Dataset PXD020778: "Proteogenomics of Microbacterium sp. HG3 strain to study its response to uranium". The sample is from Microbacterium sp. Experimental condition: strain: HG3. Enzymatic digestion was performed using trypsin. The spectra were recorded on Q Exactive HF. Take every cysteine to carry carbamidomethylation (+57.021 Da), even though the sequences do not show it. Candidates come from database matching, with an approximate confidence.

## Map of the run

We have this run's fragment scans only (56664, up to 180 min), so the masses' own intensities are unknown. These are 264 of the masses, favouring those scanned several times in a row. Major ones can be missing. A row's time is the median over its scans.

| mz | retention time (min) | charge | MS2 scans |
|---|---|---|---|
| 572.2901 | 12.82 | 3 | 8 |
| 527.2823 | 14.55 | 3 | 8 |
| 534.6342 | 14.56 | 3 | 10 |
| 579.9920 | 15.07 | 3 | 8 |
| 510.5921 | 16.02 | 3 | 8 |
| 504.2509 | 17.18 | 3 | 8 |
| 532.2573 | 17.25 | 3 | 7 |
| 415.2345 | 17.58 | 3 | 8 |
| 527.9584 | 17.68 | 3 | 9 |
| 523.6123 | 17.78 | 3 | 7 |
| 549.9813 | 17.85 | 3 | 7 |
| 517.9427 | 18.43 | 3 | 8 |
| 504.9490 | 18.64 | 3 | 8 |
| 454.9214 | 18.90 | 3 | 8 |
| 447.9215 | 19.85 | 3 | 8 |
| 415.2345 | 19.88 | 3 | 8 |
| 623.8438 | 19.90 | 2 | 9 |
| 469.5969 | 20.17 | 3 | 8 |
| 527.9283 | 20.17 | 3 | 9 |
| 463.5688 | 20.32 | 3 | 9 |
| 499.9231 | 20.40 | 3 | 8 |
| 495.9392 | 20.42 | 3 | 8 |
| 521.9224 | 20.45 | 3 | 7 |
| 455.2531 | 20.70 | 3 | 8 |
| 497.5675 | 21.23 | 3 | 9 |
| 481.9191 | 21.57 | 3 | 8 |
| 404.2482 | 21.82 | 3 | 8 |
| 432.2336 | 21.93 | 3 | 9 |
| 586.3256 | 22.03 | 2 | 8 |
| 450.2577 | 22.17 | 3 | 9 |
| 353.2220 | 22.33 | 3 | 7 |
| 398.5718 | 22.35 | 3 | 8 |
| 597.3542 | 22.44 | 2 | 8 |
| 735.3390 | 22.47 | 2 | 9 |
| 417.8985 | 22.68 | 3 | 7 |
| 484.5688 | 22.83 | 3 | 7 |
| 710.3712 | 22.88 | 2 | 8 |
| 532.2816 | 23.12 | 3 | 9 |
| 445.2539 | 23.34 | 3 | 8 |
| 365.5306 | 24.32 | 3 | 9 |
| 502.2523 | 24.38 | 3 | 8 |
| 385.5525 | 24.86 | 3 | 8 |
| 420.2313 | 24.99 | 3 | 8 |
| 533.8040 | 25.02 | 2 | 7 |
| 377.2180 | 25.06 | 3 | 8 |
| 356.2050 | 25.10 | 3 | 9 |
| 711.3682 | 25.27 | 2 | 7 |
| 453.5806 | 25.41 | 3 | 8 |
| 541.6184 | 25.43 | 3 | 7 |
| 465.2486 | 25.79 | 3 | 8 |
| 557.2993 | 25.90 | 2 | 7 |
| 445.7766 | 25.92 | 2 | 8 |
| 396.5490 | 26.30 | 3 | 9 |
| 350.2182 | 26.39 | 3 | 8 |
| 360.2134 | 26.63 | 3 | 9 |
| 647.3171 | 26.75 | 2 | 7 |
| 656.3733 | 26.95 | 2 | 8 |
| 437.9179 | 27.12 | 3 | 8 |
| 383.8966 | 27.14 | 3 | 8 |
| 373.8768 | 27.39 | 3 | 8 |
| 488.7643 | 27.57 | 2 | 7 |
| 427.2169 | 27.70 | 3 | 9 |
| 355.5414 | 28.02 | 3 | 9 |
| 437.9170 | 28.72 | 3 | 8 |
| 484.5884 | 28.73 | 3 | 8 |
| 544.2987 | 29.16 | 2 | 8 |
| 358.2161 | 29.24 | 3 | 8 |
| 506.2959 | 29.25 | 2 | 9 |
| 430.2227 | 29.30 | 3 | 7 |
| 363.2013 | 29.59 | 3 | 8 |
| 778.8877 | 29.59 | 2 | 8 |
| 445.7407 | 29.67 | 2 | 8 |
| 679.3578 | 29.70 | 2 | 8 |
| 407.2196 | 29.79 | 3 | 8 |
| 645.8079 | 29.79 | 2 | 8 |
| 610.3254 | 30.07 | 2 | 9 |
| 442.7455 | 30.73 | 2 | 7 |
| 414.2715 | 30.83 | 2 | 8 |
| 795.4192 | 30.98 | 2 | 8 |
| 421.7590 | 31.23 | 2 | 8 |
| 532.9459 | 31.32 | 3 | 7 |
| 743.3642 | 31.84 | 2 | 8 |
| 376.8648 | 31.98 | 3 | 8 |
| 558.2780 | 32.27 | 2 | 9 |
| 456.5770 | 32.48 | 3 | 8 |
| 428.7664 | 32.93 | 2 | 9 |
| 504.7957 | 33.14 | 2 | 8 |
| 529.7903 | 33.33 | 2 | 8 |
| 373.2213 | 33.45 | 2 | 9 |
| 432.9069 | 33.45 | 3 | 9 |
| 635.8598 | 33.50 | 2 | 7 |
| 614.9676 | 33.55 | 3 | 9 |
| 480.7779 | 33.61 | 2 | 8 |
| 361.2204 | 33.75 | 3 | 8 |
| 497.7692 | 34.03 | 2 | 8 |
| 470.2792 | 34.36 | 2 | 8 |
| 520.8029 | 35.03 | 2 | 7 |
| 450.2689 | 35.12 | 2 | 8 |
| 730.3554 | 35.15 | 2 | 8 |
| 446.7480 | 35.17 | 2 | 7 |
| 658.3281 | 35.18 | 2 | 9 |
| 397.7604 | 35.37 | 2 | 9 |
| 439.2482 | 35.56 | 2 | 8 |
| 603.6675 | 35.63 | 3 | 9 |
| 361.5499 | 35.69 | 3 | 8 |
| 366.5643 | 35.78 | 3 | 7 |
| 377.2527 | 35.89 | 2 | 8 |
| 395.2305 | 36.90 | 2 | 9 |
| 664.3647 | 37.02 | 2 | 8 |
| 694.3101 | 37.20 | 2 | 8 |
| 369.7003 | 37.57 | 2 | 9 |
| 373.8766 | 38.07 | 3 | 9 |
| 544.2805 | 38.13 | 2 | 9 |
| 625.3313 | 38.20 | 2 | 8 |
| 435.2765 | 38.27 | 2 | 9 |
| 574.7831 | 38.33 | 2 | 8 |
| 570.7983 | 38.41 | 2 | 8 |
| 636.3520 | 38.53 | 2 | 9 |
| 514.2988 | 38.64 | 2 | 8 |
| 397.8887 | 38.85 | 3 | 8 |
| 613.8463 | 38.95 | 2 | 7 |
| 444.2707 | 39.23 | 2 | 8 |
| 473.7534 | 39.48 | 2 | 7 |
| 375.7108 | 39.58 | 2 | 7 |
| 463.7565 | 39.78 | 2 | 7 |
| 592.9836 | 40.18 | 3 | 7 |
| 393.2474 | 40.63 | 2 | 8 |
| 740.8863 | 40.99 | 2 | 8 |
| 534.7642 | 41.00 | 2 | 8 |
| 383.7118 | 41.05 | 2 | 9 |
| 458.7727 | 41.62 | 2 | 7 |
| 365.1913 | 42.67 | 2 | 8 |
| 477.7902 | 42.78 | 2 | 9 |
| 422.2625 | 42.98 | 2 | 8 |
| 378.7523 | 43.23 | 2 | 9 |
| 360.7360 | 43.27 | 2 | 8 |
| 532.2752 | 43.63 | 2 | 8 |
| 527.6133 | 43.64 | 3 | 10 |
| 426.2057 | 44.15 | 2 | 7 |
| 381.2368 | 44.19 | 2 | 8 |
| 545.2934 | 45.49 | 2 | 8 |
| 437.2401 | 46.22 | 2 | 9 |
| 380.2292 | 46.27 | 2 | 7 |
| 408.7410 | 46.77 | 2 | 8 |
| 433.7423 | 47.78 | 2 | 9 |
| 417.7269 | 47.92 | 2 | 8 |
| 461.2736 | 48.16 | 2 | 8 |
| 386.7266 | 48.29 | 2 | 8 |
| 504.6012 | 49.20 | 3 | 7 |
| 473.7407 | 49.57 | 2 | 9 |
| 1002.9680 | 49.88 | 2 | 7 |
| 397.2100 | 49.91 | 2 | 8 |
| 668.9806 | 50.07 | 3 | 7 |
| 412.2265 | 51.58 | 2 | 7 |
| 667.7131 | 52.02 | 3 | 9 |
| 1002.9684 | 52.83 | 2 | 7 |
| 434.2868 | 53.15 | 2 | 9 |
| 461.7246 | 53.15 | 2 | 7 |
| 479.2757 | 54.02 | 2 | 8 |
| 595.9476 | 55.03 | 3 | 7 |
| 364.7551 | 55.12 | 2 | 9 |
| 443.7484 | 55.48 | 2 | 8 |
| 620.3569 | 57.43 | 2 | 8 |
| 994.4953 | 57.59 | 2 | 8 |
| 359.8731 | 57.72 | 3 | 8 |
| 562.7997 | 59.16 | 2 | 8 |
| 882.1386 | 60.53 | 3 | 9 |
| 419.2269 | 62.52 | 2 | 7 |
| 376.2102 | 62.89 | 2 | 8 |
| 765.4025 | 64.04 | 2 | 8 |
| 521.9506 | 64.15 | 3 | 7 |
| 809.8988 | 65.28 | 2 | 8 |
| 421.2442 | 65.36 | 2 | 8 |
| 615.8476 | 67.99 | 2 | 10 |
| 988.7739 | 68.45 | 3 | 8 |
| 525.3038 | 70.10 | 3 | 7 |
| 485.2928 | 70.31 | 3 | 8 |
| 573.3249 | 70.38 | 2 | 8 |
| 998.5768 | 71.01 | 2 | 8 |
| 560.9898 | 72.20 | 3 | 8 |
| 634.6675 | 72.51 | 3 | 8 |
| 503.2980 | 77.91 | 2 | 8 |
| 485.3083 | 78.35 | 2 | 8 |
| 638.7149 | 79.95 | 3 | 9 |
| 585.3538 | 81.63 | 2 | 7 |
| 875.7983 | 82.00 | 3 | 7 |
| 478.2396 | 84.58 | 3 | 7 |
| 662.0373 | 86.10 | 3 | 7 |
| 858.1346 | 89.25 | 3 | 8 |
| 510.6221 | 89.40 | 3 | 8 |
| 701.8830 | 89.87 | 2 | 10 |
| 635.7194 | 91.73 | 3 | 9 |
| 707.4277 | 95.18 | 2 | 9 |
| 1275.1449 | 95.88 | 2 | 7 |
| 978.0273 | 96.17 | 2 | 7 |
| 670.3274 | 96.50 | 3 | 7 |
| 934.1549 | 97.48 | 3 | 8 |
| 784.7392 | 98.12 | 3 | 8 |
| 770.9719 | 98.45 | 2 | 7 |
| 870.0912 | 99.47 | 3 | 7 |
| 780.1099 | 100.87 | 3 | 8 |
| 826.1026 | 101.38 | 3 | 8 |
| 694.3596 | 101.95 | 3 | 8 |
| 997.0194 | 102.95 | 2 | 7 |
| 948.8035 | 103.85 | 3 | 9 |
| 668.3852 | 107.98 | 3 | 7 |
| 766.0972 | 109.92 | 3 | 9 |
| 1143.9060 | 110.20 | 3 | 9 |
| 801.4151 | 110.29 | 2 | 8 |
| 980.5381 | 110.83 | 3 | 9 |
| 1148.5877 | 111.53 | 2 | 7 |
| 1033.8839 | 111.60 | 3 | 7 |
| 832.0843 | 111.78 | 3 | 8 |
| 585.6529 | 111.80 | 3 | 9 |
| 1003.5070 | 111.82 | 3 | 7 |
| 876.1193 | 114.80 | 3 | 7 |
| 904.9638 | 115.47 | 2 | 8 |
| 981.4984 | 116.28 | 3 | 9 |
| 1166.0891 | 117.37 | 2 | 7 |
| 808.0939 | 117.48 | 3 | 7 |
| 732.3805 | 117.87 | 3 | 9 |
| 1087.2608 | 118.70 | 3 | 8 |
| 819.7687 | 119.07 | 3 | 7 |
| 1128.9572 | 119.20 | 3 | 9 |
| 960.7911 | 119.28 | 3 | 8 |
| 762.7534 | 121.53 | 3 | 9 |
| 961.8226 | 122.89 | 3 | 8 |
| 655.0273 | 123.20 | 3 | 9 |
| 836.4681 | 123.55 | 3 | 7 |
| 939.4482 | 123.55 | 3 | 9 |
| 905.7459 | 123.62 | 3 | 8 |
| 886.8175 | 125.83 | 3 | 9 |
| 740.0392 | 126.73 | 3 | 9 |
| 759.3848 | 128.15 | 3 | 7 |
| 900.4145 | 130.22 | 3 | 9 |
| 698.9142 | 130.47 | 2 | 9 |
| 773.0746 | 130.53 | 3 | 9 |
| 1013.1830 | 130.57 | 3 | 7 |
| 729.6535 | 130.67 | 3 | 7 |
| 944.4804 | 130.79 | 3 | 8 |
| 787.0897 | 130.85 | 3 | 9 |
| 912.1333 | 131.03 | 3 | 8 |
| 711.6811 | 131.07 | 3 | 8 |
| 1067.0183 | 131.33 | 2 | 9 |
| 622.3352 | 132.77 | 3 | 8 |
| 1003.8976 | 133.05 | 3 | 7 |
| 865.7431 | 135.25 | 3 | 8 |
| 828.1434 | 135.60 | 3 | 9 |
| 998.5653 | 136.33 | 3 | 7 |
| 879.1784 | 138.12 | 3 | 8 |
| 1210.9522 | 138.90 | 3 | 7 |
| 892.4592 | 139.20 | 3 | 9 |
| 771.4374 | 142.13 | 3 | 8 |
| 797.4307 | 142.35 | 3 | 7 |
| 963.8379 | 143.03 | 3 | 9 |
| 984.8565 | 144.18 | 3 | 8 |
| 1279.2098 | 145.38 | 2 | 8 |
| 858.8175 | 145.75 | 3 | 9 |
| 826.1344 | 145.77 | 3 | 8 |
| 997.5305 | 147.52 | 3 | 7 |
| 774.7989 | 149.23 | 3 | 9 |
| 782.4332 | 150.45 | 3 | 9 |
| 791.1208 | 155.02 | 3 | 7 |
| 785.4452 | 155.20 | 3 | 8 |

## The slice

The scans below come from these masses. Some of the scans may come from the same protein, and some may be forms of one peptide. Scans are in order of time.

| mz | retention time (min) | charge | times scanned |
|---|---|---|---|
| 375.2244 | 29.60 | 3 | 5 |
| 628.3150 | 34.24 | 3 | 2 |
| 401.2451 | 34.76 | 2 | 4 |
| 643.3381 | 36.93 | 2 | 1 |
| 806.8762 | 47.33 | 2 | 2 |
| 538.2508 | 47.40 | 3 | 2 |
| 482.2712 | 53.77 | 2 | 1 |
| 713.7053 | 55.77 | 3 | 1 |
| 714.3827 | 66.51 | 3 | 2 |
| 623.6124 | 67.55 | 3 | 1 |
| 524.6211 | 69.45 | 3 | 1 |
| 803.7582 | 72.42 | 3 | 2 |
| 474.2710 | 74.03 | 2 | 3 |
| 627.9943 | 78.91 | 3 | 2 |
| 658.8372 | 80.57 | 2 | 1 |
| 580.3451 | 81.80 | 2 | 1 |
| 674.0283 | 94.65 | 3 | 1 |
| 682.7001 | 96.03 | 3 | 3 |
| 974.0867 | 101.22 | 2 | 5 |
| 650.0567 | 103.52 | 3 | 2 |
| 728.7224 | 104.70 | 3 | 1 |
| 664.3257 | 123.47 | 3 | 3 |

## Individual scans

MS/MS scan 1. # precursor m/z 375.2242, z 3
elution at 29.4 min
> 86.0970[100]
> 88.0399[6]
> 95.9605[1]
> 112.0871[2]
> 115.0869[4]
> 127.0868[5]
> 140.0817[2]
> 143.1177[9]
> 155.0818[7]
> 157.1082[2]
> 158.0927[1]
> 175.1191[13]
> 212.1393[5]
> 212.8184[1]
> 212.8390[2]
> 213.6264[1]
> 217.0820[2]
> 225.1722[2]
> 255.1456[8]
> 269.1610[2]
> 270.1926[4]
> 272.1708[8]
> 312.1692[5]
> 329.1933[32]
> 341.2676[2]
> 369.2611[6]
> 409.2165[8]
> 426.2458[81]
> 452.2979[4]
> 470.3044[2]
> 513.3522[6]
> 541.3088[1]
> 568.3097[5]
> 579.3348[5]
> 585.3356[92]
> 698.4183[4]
Top hit: RLVTDLPGPR
Est. probability: 0.99
Fragment matches:
mz,ion
86.0970,imm. L/I
88.0399,imm. D
112.0871,imm. R-NH3
127.0868,b2-NH3++
155.0818,int. PG
157.1082,y1-H2O
158.0927,y1-NH3
175.1191,y1
213.6264,y4++
217.0820,int. TD
255.1456,y2-NH3
270.1926,b2
272.1708,y2
312.1692,y3-NH3
329.1933,y3
341.2676,a3
369.2611,b3
409.2165,y4-NH3
426.2458,y4
452.2979,b4-H2O
470.3044,b4
568.3097,b5-NH3
585.3356,b5
698.4183,b6

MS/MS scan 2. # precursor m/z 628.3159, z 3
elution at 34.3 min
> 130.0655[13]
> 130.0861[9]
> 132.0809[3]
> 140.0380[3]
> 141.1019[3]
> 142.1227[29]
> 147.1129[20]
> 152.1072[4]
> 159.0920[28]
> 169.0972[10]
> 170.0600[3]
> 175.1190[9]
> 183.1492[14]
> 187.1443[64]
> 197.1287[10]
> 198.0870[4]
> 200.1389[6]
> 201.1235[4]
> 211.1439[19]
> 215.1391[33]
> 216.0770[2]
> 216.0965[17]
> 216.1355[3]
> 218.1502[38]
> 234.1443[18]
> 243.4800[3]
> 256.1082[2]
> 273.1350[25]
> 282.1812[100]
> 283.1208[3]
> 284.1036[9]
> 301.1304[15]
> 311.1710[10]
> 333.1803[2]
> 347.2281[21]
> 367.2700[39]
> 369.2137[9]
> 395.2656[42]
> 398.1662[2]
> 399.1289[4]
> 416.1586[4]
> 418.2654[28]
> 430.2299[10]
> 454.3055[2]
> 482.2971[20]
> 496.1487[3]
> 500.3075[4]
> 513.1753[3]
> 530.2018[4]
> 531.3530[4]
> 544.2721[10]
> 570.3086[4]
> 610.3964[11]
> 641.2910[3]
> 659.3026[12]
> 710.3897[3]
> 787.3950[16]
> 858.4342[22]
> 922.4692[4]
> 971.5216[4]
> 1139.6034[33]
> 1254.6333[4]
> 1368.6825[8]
Top hit: ITNWNDPAIAKDNPDAK
Est. probability: 0.99
Protein: Phosphate-binding protein (pstS, A0AAD3ZZ15, Microbacterium maritypicum)
Fragment matches:
mz,ion
130.0861,y1-NH3
147.1129,y1
159.0920,imm. W
187.1443,a2
197.1287,b2-H2O
200.1389,y2-H2O
201.1235,y2-NH3
215.1391,b2
218.1502,y2
282.1812,int. PAI
311.1710,b3-H2O
333.1803,y3
398.1662,int. NDPA
416.1586,int. WND
430.2299,y4
530.2018,int. NWND
544.2721,y5
570.3086,y11++
641.2910,y6-H2O
659.3026,y6
787.3950,y7
858.4342,y8
971.5216,y9
1139.6034,y11
1254.6333,y12
1368.6825,y13

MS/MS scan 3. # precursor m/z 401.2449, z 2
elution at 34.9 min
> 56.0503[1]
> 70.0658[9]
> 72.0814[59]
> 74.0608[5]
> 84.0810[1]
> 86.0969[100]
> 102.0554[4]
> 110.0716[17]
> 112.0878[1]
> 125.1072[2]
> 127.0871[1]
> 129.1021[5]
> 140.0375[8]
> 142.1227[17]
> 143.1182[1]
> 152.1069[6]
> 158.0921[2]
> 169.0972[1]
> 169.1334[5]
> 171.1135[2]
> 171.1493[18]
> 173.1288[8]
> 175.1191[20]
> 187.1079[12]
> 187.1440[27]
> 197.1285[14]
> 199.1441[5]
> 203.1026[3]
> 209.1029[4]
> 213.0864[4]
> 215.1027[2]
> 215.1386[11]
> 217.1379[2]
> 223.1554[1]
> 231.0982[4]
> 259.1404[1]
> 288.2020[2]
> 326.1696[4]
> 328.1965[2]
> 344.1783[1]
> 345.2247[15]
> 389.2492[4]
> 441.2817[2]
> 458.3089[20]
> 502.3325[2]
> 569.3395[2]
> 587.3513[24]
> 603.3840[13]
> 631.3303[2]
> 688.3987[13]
Top hit: LTELGIR
Est. probability: 0.99
Protein: Proline/glycine betaine ABC transporter permease (PWF71_00705, A0AAJ6ANP3, Microbacterium maritypicum)
Fragment matches:
mz,ion
74.0608,imm. T
86.0969,imm. L/I
102.0554,imm. E
112.0878,imm. R-NH3
143.1182,int. LG-CO
158.0921,y1-NH3
171.1135,int. LG
175.1191,y1
187.1440,a2
197.1285,b2-H2O
203.1026,int. TE-CO
213.0864,int. TE-H2O
215.1386,b2
231.0982,int. TE
288.2020,y2
326.1696,b3-H2O
328.1965,y3-NH3
344.1783,b3
345.2247,y3
441.2817,y4-NH3
458.3089,y4
569.3395,y5-H2O
587.3513,y5
688.3987,y6

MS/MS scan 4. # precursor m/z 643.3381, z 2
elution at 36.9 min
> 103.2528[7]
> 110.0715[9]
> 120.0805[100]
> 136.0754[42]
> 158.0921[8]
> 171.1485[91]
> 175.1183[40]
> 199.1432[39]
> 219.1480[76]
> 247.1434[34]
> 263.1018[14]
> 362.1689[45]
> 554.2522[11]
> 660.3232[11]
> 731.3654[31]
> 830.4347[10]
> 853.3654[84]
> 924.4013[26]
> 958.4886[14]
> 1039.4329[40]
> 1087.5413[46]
Top hit: VVEGAVADIEQR
Est. probability: 0.90
Fragment matches:
mz,ion
158.0921,y1-NH3
171.1485,a2
175.1183,y1
199.1432,b2
660.3232,y5
731.3654,y6
830.4347,y7
958.4886,y9
1087.5413,y10
Probably co-isolated: VFDAPSDDYTR (2+), giving b2 247.1434, b3 362.1689, y4 554.2522, y7 853.3654, y8 924.4013, y9 1039.4329

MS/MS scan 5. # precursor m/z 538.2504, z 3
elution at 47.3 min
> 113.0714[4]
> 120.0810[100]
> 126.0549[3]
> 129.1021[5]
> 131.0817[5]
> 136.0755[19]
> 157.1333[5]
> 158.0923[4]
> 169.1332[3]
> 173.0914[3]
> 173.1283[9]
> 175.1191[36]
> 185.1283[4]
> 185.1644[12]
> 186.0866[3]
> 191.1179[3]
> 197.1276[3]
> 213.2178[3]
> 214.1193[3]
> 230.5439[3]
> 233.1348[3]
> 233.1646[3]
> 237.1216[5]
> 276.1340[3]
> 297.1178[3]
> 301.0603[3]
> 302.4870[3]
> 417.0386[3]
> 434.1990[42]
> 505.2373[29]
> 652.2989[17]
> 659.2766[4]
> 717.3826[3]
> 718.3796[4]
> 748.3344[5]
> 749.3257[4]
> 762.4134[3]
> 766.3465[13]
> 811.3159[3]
Top hit: ESFQQGAVNFAGSDR
Est. probability: 0.90
Protein: Phosphate-binding protein (pstS, A0AAD3ZZ15, Microbacterium maritypicum)
Fragment matches:
mz,ion
120.0810,imm. F
158.0923,y1-NH3
175.1191,y1
186.0866,int. QG
214.1193,int. VN
276.1340,int. FQ
434.1990,y4
505.2373,y5
652.2989,y6
659.2766,b6-H2O
748.3344,b7
749.3257,y7-NH3
766.3465,y7

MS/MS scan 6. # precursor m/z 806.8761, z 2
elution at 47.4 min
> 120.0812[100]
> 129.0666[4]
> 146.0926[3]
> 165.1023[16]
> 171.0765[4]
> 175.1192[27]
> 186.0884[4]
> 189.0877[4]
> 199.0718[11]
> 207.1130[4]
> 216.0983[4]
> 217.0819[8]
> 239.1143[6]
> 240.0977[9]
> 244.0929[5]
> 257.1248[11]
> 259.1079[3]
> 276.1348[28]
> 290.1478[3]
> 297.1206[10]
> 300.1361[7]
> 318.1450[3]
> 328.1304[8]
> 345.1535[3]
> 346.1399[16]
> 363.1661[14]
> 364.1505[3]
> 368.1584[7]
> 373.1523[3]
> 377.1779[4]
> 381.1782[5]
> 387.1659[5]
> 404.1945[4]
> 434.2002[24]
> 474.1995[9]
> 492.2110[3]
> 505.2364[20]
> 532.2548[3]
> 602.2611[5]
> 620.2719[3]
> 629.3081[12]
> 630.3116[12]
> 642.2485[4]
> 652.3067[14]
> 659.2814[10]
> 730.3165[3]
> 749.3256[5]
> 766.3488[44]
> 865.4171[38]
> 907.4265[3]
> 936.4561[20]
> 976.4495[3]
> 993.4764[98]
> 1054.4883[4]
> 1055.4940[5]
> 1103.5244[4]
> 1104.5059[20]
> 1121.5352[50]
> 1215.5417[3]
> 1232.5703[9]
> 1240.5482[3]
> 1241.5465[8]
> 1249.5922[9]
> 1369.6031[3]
The same neutral mass as scan 5, at another charge and at about the same time. Recurring here: that scan's y1, y4, y5, y6 and y7.
Top hit: ESFQQGAVNFAGSDR
Est. probability: 0.90
Protein: Phosphate-binding protein (pstS, A0AAD3ZZ15, Microbacterium maritypicum)
Fragment matches:
mz,ion
120.0812,imm. F
129.0666,int. GA
175.1192,y1
186.0884,int. QG
189.0877,a2
199.0718,b2-H2O
216.0983,int. AGS
217.0819,b2
257.1248,int. QQ
276.1348,int. FQ
290.1478,y2
345.1535,int. SFQ-H2O
346.1399,b3-H2O
363.1661,int. SFQ
364.1505,b3
377.1779,y3
404.1945,int. FQQ
434.2002,y4
474.1995,b4-H2O
492.2110,b4
505.2364,y5
602.2611,b5-H2O
620.2719,b5
652.3067,y6
659.2814,b6-H2O
730.3165,b7-H2O
749.3256,y7-NH3
766.3488,y7
865.4171,y8
936.4561,y9
976.4495,y10-NH3
993.4764,y10
1103.5244,y11-H2O
1104.5059,y11-NH3
1121.5352,y11
1232.5703,y12-NH3
1249.5922,y12

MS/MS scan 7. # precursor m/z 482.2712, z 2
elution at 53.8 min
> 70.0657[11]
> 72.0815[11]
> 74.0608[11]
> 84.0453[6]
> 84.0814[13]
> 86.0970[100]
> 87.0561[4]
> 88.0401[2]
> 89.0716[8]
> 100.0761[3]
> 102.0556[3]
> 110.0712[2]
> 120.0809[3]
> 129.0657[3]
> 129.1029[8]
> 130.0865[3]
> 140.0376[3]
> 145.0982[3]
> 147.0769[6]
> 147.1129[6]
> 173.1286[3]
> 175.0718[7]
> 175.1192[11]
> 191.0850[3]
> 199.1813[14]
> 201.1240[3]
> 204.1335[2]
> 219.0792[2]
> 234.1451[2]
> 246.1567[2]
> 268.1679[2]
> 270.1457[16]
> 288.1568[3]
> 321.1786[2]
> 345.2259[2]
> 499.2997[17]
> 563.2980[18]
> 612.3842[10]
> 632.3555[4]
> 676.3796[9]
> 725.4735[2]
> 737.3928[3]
Top hit: SSLLGM[Oxidation]LAR
Est. probability: 0.90
Protein: Proline/glycine betaine ABC transporter permease (PWF71_00705, A0AAJ6ANP3, Microbacterium maritypicum)
Fragment matches:
mz,ion
86.0970,imm. L/I
147.0769,a2
173.1286,int. SL-CO
175.0718,b2
175.1192,y1
201.1240,int. SL
246.1567,y2
270.1457,b3-H2O
288.1568,b3
499.2997,y5-CH4SO
563.2980,y5
612.3842,y6-CH4SO
676.3796,y6
725.4735,y7-CH4SO

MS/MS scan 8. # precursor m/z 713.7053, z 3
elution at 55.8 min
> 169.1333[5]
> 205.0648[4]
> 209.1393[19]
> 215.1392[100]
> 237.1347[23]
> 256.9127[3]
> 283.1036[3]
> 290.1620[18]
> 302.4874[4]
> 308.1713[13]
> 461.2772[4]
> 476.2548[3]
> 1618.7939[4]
Top hit: HVAPALGWKPNAEGPVQGDPV
Est. probability: 0.60
Other candidates: something else (prob. 0.40)
Fragment matches:
mz,ion
209.1393,a2
215.1392,y2
237.1347,b2
290.1620,b3-H2O
308.1713,b3
476.2548,b5

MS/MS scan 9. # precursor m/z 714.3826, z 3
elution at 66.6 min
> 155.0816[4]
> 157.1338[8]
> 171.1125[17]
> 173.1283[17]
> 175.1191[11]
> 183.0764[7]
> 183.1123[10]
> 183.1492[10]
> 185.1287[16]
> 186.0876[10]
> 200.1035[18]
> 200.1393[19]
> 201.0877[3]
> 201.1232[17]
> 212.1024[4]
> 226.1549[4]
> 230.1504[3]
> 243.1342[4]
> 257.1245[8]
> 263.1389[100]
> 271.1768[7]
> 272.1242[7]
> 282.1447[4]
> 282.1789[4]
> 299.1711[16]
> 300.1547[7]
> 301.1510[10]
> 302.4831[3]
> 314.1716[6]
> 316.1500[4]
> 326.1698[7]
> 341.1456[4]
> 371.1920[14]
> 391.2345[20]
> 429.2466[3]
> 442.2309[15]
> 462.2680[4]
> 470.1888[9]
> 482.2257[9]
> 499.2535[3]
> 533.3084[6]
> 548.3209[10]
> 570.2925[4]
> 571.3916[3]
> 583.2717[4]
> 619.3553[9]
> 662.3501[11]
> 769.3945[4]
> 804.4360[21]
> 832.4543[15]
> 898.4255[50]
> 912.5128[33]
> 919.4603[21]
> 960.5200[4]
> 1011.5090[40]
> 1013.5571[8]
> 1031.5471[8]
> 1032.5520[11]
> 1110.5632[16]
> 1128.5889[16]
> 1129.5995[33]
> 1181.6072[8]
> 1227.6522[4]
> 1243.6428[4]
Top hit: unassigned
Part of the spectrum fits: LANPLDGQAPYLR (2+), giving y1 175.1191, b2 185.1287, b3 299.1711, y4 548.3209, y5 619.3553, y7 804.4360, y8 919.4603, y9 1032.5520, y10 1129.5995, y11 1243.6428

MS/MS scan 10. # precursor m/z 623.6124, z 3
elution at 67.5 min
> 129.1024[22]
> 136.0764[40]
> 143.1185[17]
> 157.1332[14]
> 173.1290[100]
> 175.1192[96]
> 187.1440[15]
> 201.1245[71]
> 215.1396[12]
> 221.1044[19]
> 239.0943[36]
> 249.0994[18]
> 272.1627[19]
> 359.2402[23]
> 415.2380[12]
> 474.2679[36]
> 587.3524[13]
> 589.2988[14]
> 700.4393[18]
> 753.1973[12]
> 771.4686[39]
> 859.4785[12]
Top hit: no reliable match

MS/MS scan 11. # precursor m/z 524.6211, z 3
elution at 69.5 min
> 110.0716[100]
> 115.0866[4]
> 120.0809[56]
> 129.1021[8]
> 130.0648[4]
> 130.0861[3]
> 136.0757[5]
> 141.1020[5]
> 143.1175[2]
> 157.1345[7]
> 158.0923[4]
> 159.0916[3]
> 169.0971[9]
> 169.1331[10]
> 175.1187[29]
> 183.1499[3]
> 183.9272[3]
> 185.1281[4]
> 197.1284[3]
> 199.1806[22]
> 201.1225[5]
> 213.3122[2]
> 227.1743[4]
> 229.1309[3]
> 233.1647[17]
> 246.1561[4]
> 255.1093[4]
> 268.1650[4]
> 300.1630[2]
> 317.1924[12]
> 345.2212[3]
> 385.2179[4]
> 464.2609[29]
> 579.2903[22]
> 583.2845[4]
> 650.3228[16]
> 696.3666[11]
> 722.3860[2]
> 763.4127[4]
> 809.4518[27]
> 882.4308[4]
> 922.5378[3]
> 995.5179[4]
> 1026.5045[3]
Top hit: ILDRPVDLADFAAR
Est. probability: 0.99
Fragment matches:
mz,ion
120.0809,imm. F
157.1345,int. LA-CO
158.0923,y1-NH3
169.1331,int. PV-CO
175.1187,y1
185.1281,int. LA
197.1284,int. PV
199.1806,a2
227.1743,b2
229.1309,y2-NH3
246.1561,y2
300.1630,y3-NH3
317.1924,y3
385.2179,int. LDR
464.2609,y4
579.2903,y5
650.3228,y6
763.4127,y7
809.4518,b7
922.5378,b8

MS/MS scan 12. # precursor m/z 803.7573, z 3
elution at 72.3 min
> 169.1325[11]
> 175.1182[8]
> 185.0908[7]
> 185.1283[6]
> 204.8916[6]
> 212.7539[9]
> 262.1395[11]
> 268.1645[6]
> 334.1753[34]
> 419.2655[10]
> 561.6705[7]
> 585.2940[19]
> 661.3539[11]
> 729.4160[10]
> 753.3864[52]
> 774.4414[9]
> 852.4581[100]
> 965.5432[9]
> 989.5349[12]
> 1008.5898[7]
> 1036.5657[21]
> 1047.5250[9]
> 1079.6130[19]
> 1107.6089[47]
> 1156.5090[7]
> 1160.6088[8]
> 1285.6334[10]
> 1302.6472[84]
Top hit: RDELAPAVLAAPSENTLNTALDK
Est. probability: 0.90
Fragment matches:
mz,ion
185.0908,int. PS
185.1283,int. LA
262.1395,y2
268.1645,int. PAV
585.2940,b5
661.3539,y6
753.3864,b7
774.4414,y7
852.4581,b8
965.5432,b9
989.5349,y9
1036.5657,b10
1079.6130,a11
1107.6089,b11
1285.6334,y12-NH3
1302.6472,y12

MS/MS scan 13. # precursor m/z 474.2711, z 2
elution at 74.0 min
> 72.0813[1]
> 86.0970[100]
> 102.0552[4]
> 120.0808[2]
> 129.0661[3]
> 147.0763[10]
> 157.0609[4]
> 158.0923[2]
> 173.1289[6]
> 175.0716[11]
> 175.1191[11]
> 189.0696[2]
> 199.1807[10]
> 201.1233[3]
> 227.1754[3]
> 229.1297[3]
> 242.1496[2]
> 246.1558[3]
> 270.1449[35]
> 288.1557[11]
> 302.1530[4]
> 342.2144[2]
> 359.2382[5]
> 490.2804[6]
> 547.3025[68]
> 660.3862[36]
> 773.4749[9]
Against scan 7, this peptide measures about 16.00 Da lighter. Shared peaks include scan 7's b2, b3, y1 and y2. Moved by the same mass: scan 7's y5 to 547.3025, y6 to 660.3862.
Top hit: SSLLGMLAR
Est. probability: 0.99
Protein: Proline/glycine betaine ABC transporter permease (PWF71_00705, A0AAJ6ANP3, Microbacterium maritypicum)
Fragment matches:
mz,ion
86.0970,imm. L/I
147.0763,a2
157.0609,b2-H2O
158.0923,y1-NH3
173.1289,int. SL-CO
175.0716,b2
175.1191,y1
189.0696,int. GM
199.1807,int. LL-CO
201.1233,int. SL
227.1754,int. LL
229.1297,y2-NH3
246.1558,y2
270.1449,b3-H2O
288.1557,b3
302.1530,int. LGM
342.2144,y3-NH3
359.2382,y3
490.2804,y4
547.3025,y5
660.3862,y6
773.4749,y7

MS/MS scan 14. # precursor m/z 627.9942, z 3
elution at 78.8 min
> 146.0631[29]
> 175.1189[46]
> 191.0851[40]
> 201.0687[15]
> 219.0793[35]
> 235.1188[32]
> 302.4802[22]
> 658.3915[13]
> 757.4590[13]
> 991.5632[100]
Top hit: MSVGMQSAVPHVLAALDR
Est. probability: 0.90
Protein: Heme chaperone HemW (MLI01_09260, A0A4Y4B2M6, Microbacterium maritypicum)
Fragment matches:
mz,ion
175.1189,y1
191.0851,a2
201.0687,b2-H2O
219.0793,b2
235.1188,int. PH
658.3915,y6
757.4590,y7
991.5632,y9

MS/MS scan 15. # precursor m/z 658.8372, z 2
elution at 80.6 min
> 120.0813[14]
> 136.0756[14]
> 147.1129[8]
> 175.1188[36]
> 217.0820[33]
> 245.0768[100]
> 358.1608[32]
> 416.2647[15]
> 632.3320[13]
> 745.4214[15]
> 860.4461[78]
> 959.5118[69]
Top hit: DEIVDLTDGALR
Est. probability: 0.99
Fragment matches:
mz,ion
175.1188,y1
217.0820,a2
245.0768,b2
358.1608,b3
416.2647,y4
632.3320,y6
745.4214,y7
860.4461,y8
959.5118,y9

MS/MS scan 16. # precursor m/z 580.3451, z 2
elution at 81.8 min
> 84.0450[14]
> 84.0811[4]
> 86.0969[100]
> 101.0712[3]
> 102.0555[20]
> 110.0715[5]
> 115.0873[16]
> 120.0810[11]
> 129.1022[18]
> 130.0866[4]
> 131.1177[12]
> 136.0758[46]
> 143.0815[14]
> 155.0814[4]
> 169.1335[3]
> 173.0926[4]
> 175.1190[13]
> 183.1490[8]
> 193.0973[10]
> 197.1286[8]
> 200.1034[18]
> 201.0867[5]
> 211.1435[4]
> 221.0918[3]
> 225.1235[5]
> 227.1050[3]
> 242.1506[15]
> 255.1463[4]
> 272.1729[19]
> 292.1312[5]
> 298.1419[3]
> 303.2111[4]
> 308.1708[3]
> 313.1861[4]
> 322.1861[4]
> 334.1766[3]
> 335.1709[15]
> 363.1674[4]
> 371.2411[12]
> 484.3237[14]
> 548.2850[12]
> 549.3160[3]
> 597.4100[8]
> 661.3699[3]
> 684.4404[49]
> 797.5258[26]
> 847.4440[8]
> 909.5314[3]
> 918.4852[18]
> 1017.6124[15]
Top hit: AAGYLSILVPR
Est. probability: 0.99
Fragment matches:
mz,ion
86.0969,imm. L/I
115.0873,a2
136.0758,imm. Y
143.0815,b2
169.1335,int. VP-CO
175.1190,y1
193.0973,int. GY-CO
197.1286,int. VP
200.1034,b3
221.0918,int. GY
255.1463,y2-NH3
272.1729,y2
292.1312,int. AGY
334.1766,int. GYL
335.1709,a4
363.1674,b4
371.2411,y3
484.3237,y4
597.4100,y5
684.4404,y6
797.5258,y7
1017.6124,y9
Probably co-isolated: IQAWLPEFR (2+), giving b2 242.1506, b3 313.1861, y2 322.1861, y4 548.2850, y5 661.3699, y6 847.4440, y7 918.4852

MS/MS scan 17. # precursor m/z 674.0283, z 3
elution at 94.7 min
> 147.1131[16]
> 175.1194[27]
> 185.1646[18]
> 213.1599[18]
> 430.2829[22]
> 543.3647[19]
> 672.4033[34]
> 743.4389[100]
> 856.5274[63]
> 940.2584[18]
Top hit: GAKQEDYASTLIAEIALAR
Est. probability: 0.90
Protein: Heme chaperone HemW (MLI01_09260, A0A4Y4B2M6, Microbacterium maritypicum)
Fragment matches:
mz,ion
175.1194,y1
430.2829,y4
543.3647,y5
672.4033,y6
743.4389,y7
856.5274,y8

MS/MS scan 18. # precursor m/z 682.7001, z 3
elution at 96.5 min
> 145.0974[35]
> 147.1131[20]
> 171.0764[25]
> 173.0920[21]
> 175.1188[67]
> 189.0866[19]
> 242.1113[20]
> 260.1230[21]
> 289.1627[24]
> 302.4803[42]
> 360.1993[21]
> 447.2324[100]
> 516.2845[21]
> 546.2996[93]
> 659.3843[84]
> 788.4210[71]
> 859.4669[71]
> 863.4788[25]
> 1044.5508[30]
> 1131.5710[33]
Top hit: TSALSSALALSGGAAEIVSAGGR
Est. probability: 0.99
Fragment matches:
mz,ion
171.0764,b2-H2O
175.1188,y1
189.0866,b2
242.1113,b3-H2O
260.1230,b3
289.1627,y3
360.1993,y4
447.2324,y5
546.2996,y6
659.3843,y7
788.4210,y8
859.4669,y9
1044.5508,y12
1131.5710,y13

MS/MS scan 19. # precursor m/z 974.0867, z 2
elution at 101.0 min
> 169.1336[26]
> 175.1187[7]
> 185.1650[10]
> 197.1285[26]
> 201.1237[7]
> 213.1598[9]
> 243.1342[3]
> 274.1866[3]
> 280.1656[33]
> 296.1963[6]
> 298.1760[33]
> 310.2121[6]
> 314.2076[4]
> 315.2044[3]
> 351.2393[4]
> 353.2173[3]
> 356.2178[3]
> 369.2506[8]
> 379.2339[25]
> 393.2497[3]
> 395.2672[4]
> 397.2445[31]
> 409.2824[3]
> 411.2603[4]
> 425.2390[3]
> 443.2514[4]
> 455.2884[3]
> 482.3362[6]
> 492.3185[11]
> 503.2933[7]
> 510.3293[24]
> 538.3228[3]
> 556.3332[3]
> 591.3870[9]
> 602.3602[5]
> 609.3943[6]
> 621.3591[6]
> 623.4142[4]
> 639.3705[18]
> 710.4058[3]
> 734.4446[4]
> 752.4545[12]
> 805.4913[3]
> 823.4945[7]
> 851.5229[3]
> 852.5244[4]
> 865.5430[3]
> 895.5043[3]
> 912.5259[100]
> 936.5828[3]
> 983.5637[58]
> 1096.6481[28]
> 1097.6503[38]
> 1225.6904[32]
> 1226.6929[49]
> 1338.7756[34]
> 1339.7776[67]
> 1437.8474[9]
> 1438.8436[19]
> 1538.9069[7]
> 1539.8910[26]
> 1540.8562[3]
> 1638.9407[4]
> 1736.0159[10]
Top hit: LVPVTVIELAPNVVTQVR
Est. probability: 0.99
Protein: Large ribosomal subunit protein uL3 (rplC, A0AAJ5V914, Microbacterium maritypicum)
Fragment matches:
mz,ion
169.1336,int. VP-CO
175.1187,y1
185.1650,a2
197.1285,int. VP
201.1237,int. VT
213.1598,b2
243.1342,int. IE
274.1866,y2
280.1656,int. PVT-H2O
296.1963,int. VPV
298.1760,int. PVT
310.2121,b3
314.2076,int. TVI
356.2178,int. IEL
397.2445,int. VPVT
409.2824,b4
443.2514,int. TVIE
455.2884,int. VIEL
482.3362,a5
492.3185,b5-H2O
503.2933,y4
510.3293,b5
591.3870,b6-H2O
602.3602,y5
609.3943,b6
639.3705,int. PVTVIE
851.5229,b8
852.5244,b8 iso1
895.5043,y8-NH3
912.5259,y8
983.5637,y9
1096.6481,y10
1097.6503,y10 iso1
1225.6904,y11
1338.7756,y12
1437.8474,y13

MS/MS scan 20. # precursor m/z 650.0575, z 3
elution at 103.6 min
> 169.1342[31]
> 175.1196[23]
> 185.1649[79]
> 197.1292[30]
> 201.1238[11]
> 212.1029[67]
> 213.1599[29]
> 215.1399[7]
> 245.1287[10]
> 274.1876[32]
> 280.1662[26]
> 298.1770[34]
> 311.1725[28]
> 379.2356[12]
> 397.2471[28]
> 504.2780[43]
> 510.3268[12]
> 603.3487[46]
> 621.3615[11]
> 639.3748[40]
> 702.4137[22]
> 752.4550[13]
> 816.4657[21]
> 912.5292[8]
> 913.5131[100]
Relative to scan 19, the neutral mass is about 0.99 Da heavier. Shared peaks include that scan's b2, b5, y1 and y2. Moved by the same mass: scan 19's y4 to 504.2780, y5 to 603.3487, y8 to 913.5131.
Top hit: LVPVTVIELAPNVVTQ[Deamidated]VR
Est. probability: 0.98
Protein: Large ribosomal subunit protein uL3 (rplC, A0AAJ5V914, Microbacterium maritypicum)
Fragment matches:
mz,ion
169.1342,int. VP-CO
175.1196,y1
185.1649,a2
197.1292,int. VP
201.1238,int. VT
212.1029,int. PN
213.1599,b2
274.1876,y2
280.1662,int. PVT-H2O
298.1770,int. PVT
311.1725,int. PNV
397.2471,int. VPVT
504.2780,y4
510.3268,b5
603.3487,y5
639.3748,int. PVTVIE
702.4137,y6
816.4657,y7
913.5131,y8

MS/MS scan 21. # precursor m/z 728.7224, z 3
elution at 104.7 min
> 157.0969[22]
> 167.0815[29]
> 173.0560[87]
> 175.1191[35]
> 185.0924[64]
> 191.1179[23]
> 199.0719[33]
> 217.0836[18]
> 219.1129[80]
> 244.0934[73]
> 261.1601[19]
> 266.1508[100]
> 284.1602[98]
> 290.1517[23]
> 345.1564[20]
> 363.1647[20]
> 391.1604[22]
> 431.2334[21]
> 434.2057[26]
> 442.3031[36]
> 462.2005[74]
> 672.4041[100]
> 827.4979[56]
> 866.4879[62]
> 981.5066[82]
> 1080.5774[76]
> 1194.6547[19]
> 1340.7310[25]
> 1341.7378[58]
Top hit: N[Deamidated]GAFAVPSVFIVDGHPLSSLR
Est. probability: 0.98
Fragment matches:
mz,ion
157.0969,int. PS-CO
167.0815,int. PS-H2O
173.0560,b2
175.1191,y1
185.0924,int. PS
191.1179,int. AF-CO
219.1129,int. AF
244.0934,b3
261.1601,int. FI
266.1508,int. VPS-H2O
284.1602,int. VPS
290.1517,int. AFA
363.1647,a4
391.1604,b4
434.2057,a5
462.2005,b5
672.4041,y6
866.4879,y8
981.5066,y9
1080.5774,y10
1340.7310,y12

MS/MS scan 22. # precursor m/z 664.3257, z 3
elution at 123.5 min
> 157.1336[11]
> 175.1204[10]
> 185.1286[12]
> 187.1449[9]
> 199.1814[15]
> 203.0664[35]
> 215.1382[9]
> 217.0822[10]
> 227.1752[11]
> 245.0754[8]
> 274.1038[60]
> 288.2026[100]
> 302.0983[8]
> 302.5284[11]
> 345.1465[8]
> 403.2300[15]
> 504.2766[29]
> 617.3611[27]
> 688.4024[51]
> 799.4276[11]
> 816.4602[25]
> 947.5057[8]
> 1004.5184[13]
Top hit: SDALAALTDEGMQALTDLR
Est. probability: 0.90
Fragment matches:
mz,ion
157.1336,int. AL-CO
175.1204,y1
185.1286,int. AL
187.1449,int. LT-CO
203.0664,b2
215.1382,int. LT
217.0822,int. TD
245.0754,int. DE
274.1038,b3
288.2026,y2
302.0983,int. DEG
403.2300,y3
504.2766,y4
617.3611,y5
688.4024,y6
799.4276,y7-NH3
816.4602,y7
947.5057,y8
1004.5184,y9

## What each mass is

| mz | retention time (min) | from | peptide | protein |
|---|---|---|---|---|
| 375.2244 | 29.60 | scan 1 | RLVTDLPGPR | - |
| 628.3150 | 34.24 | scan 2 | ITNWNDPAIAKDNPDAK | pstS |
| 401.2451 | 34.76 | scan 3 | LTELGIR | Proline/glycine betaine ABC transporter permease (A0AAJ6ANP3) |
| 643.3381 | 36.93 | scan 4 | VVEGAVADIEQR | - |
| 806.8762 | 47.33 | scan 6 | ESFQQGAVNFAGSDR | pstS |
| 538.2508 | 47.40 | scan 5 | ESFQQGAVNFAGSDR | pstS |
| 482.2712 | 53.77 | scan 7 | SSLLGM[Oxidation]LAR | Proline/glycine betaine ABC transporter permease (A0AAJ6ANP3) |
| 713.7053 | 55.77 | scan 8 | HVAPALGWKPNAEGPVQGDPV (uncertain) | - |
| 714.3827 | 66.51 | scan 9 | unknown | - |
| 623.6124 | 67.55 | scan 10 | unknown | - |
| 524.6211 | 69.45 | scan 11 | ILDRPVDLADFAAR | - |
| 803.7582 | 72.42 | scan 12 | RDELAPAVLAAPSENTLNTALDK | - |
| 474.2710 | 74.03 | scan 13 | SSLLGMLAR | Proline/glycine betaine ABC transporter permease (A0AAJ6ANP3) |
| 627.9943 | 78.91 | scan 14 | MSVGMQSAVPHVLAALDR | Heme chaperone HemW (A0A4Y4B2M6) |
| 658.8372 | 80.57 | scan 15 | DEIVDLTDGALR | - |
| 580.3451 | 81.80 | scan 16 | AAGYLSILVPR | - |
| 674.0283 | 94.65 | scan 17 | GAKQEDYASTLIAEIALAR | Heme chaperone HemW (A0A4Y4B2M6) |
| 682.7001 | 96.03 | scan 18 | TSALSSALALSGGAAEIVSAGGR | - |
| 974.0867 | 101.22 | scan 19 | LVPVTVIELAPNVVTQVR | rplC |
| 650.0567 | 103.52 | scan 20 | LVPVTVIELAPNVVTQ[Deamidated]VR | rplC |
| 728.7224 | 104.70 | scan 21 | N[Deamidated]GAFAVPSVFIVDGHPLSSLR | - |
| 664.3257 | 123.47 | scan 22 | SDALAALTDEGMQALTDLR | - |

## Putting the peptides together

- Scans 2, 5 and 6: 2 peptides of Phosphate-binding protein (pstS, A0AAD3ZZ15, Microbacterium maritypicum). These scans cover residues 87-101 and 159-175 of its 368 residues.
- Scans 3, 7 and 13: 2 peptides of Proline/glycine betaine ABC transporter permease (PWF71_00705, A0AAJ6ANP3, Microbacterium maritypicum). These scans cover residues 169-175 and 279-287 of its 333 residues.
- Scans 14 and 17: 2 peptides of Heme chaperone HemW (MLI01_09260, A0A4Y4B2M6, Microbacterium maritypicum). These scans cover residues 31-49 and 123-140 of its 379 residues.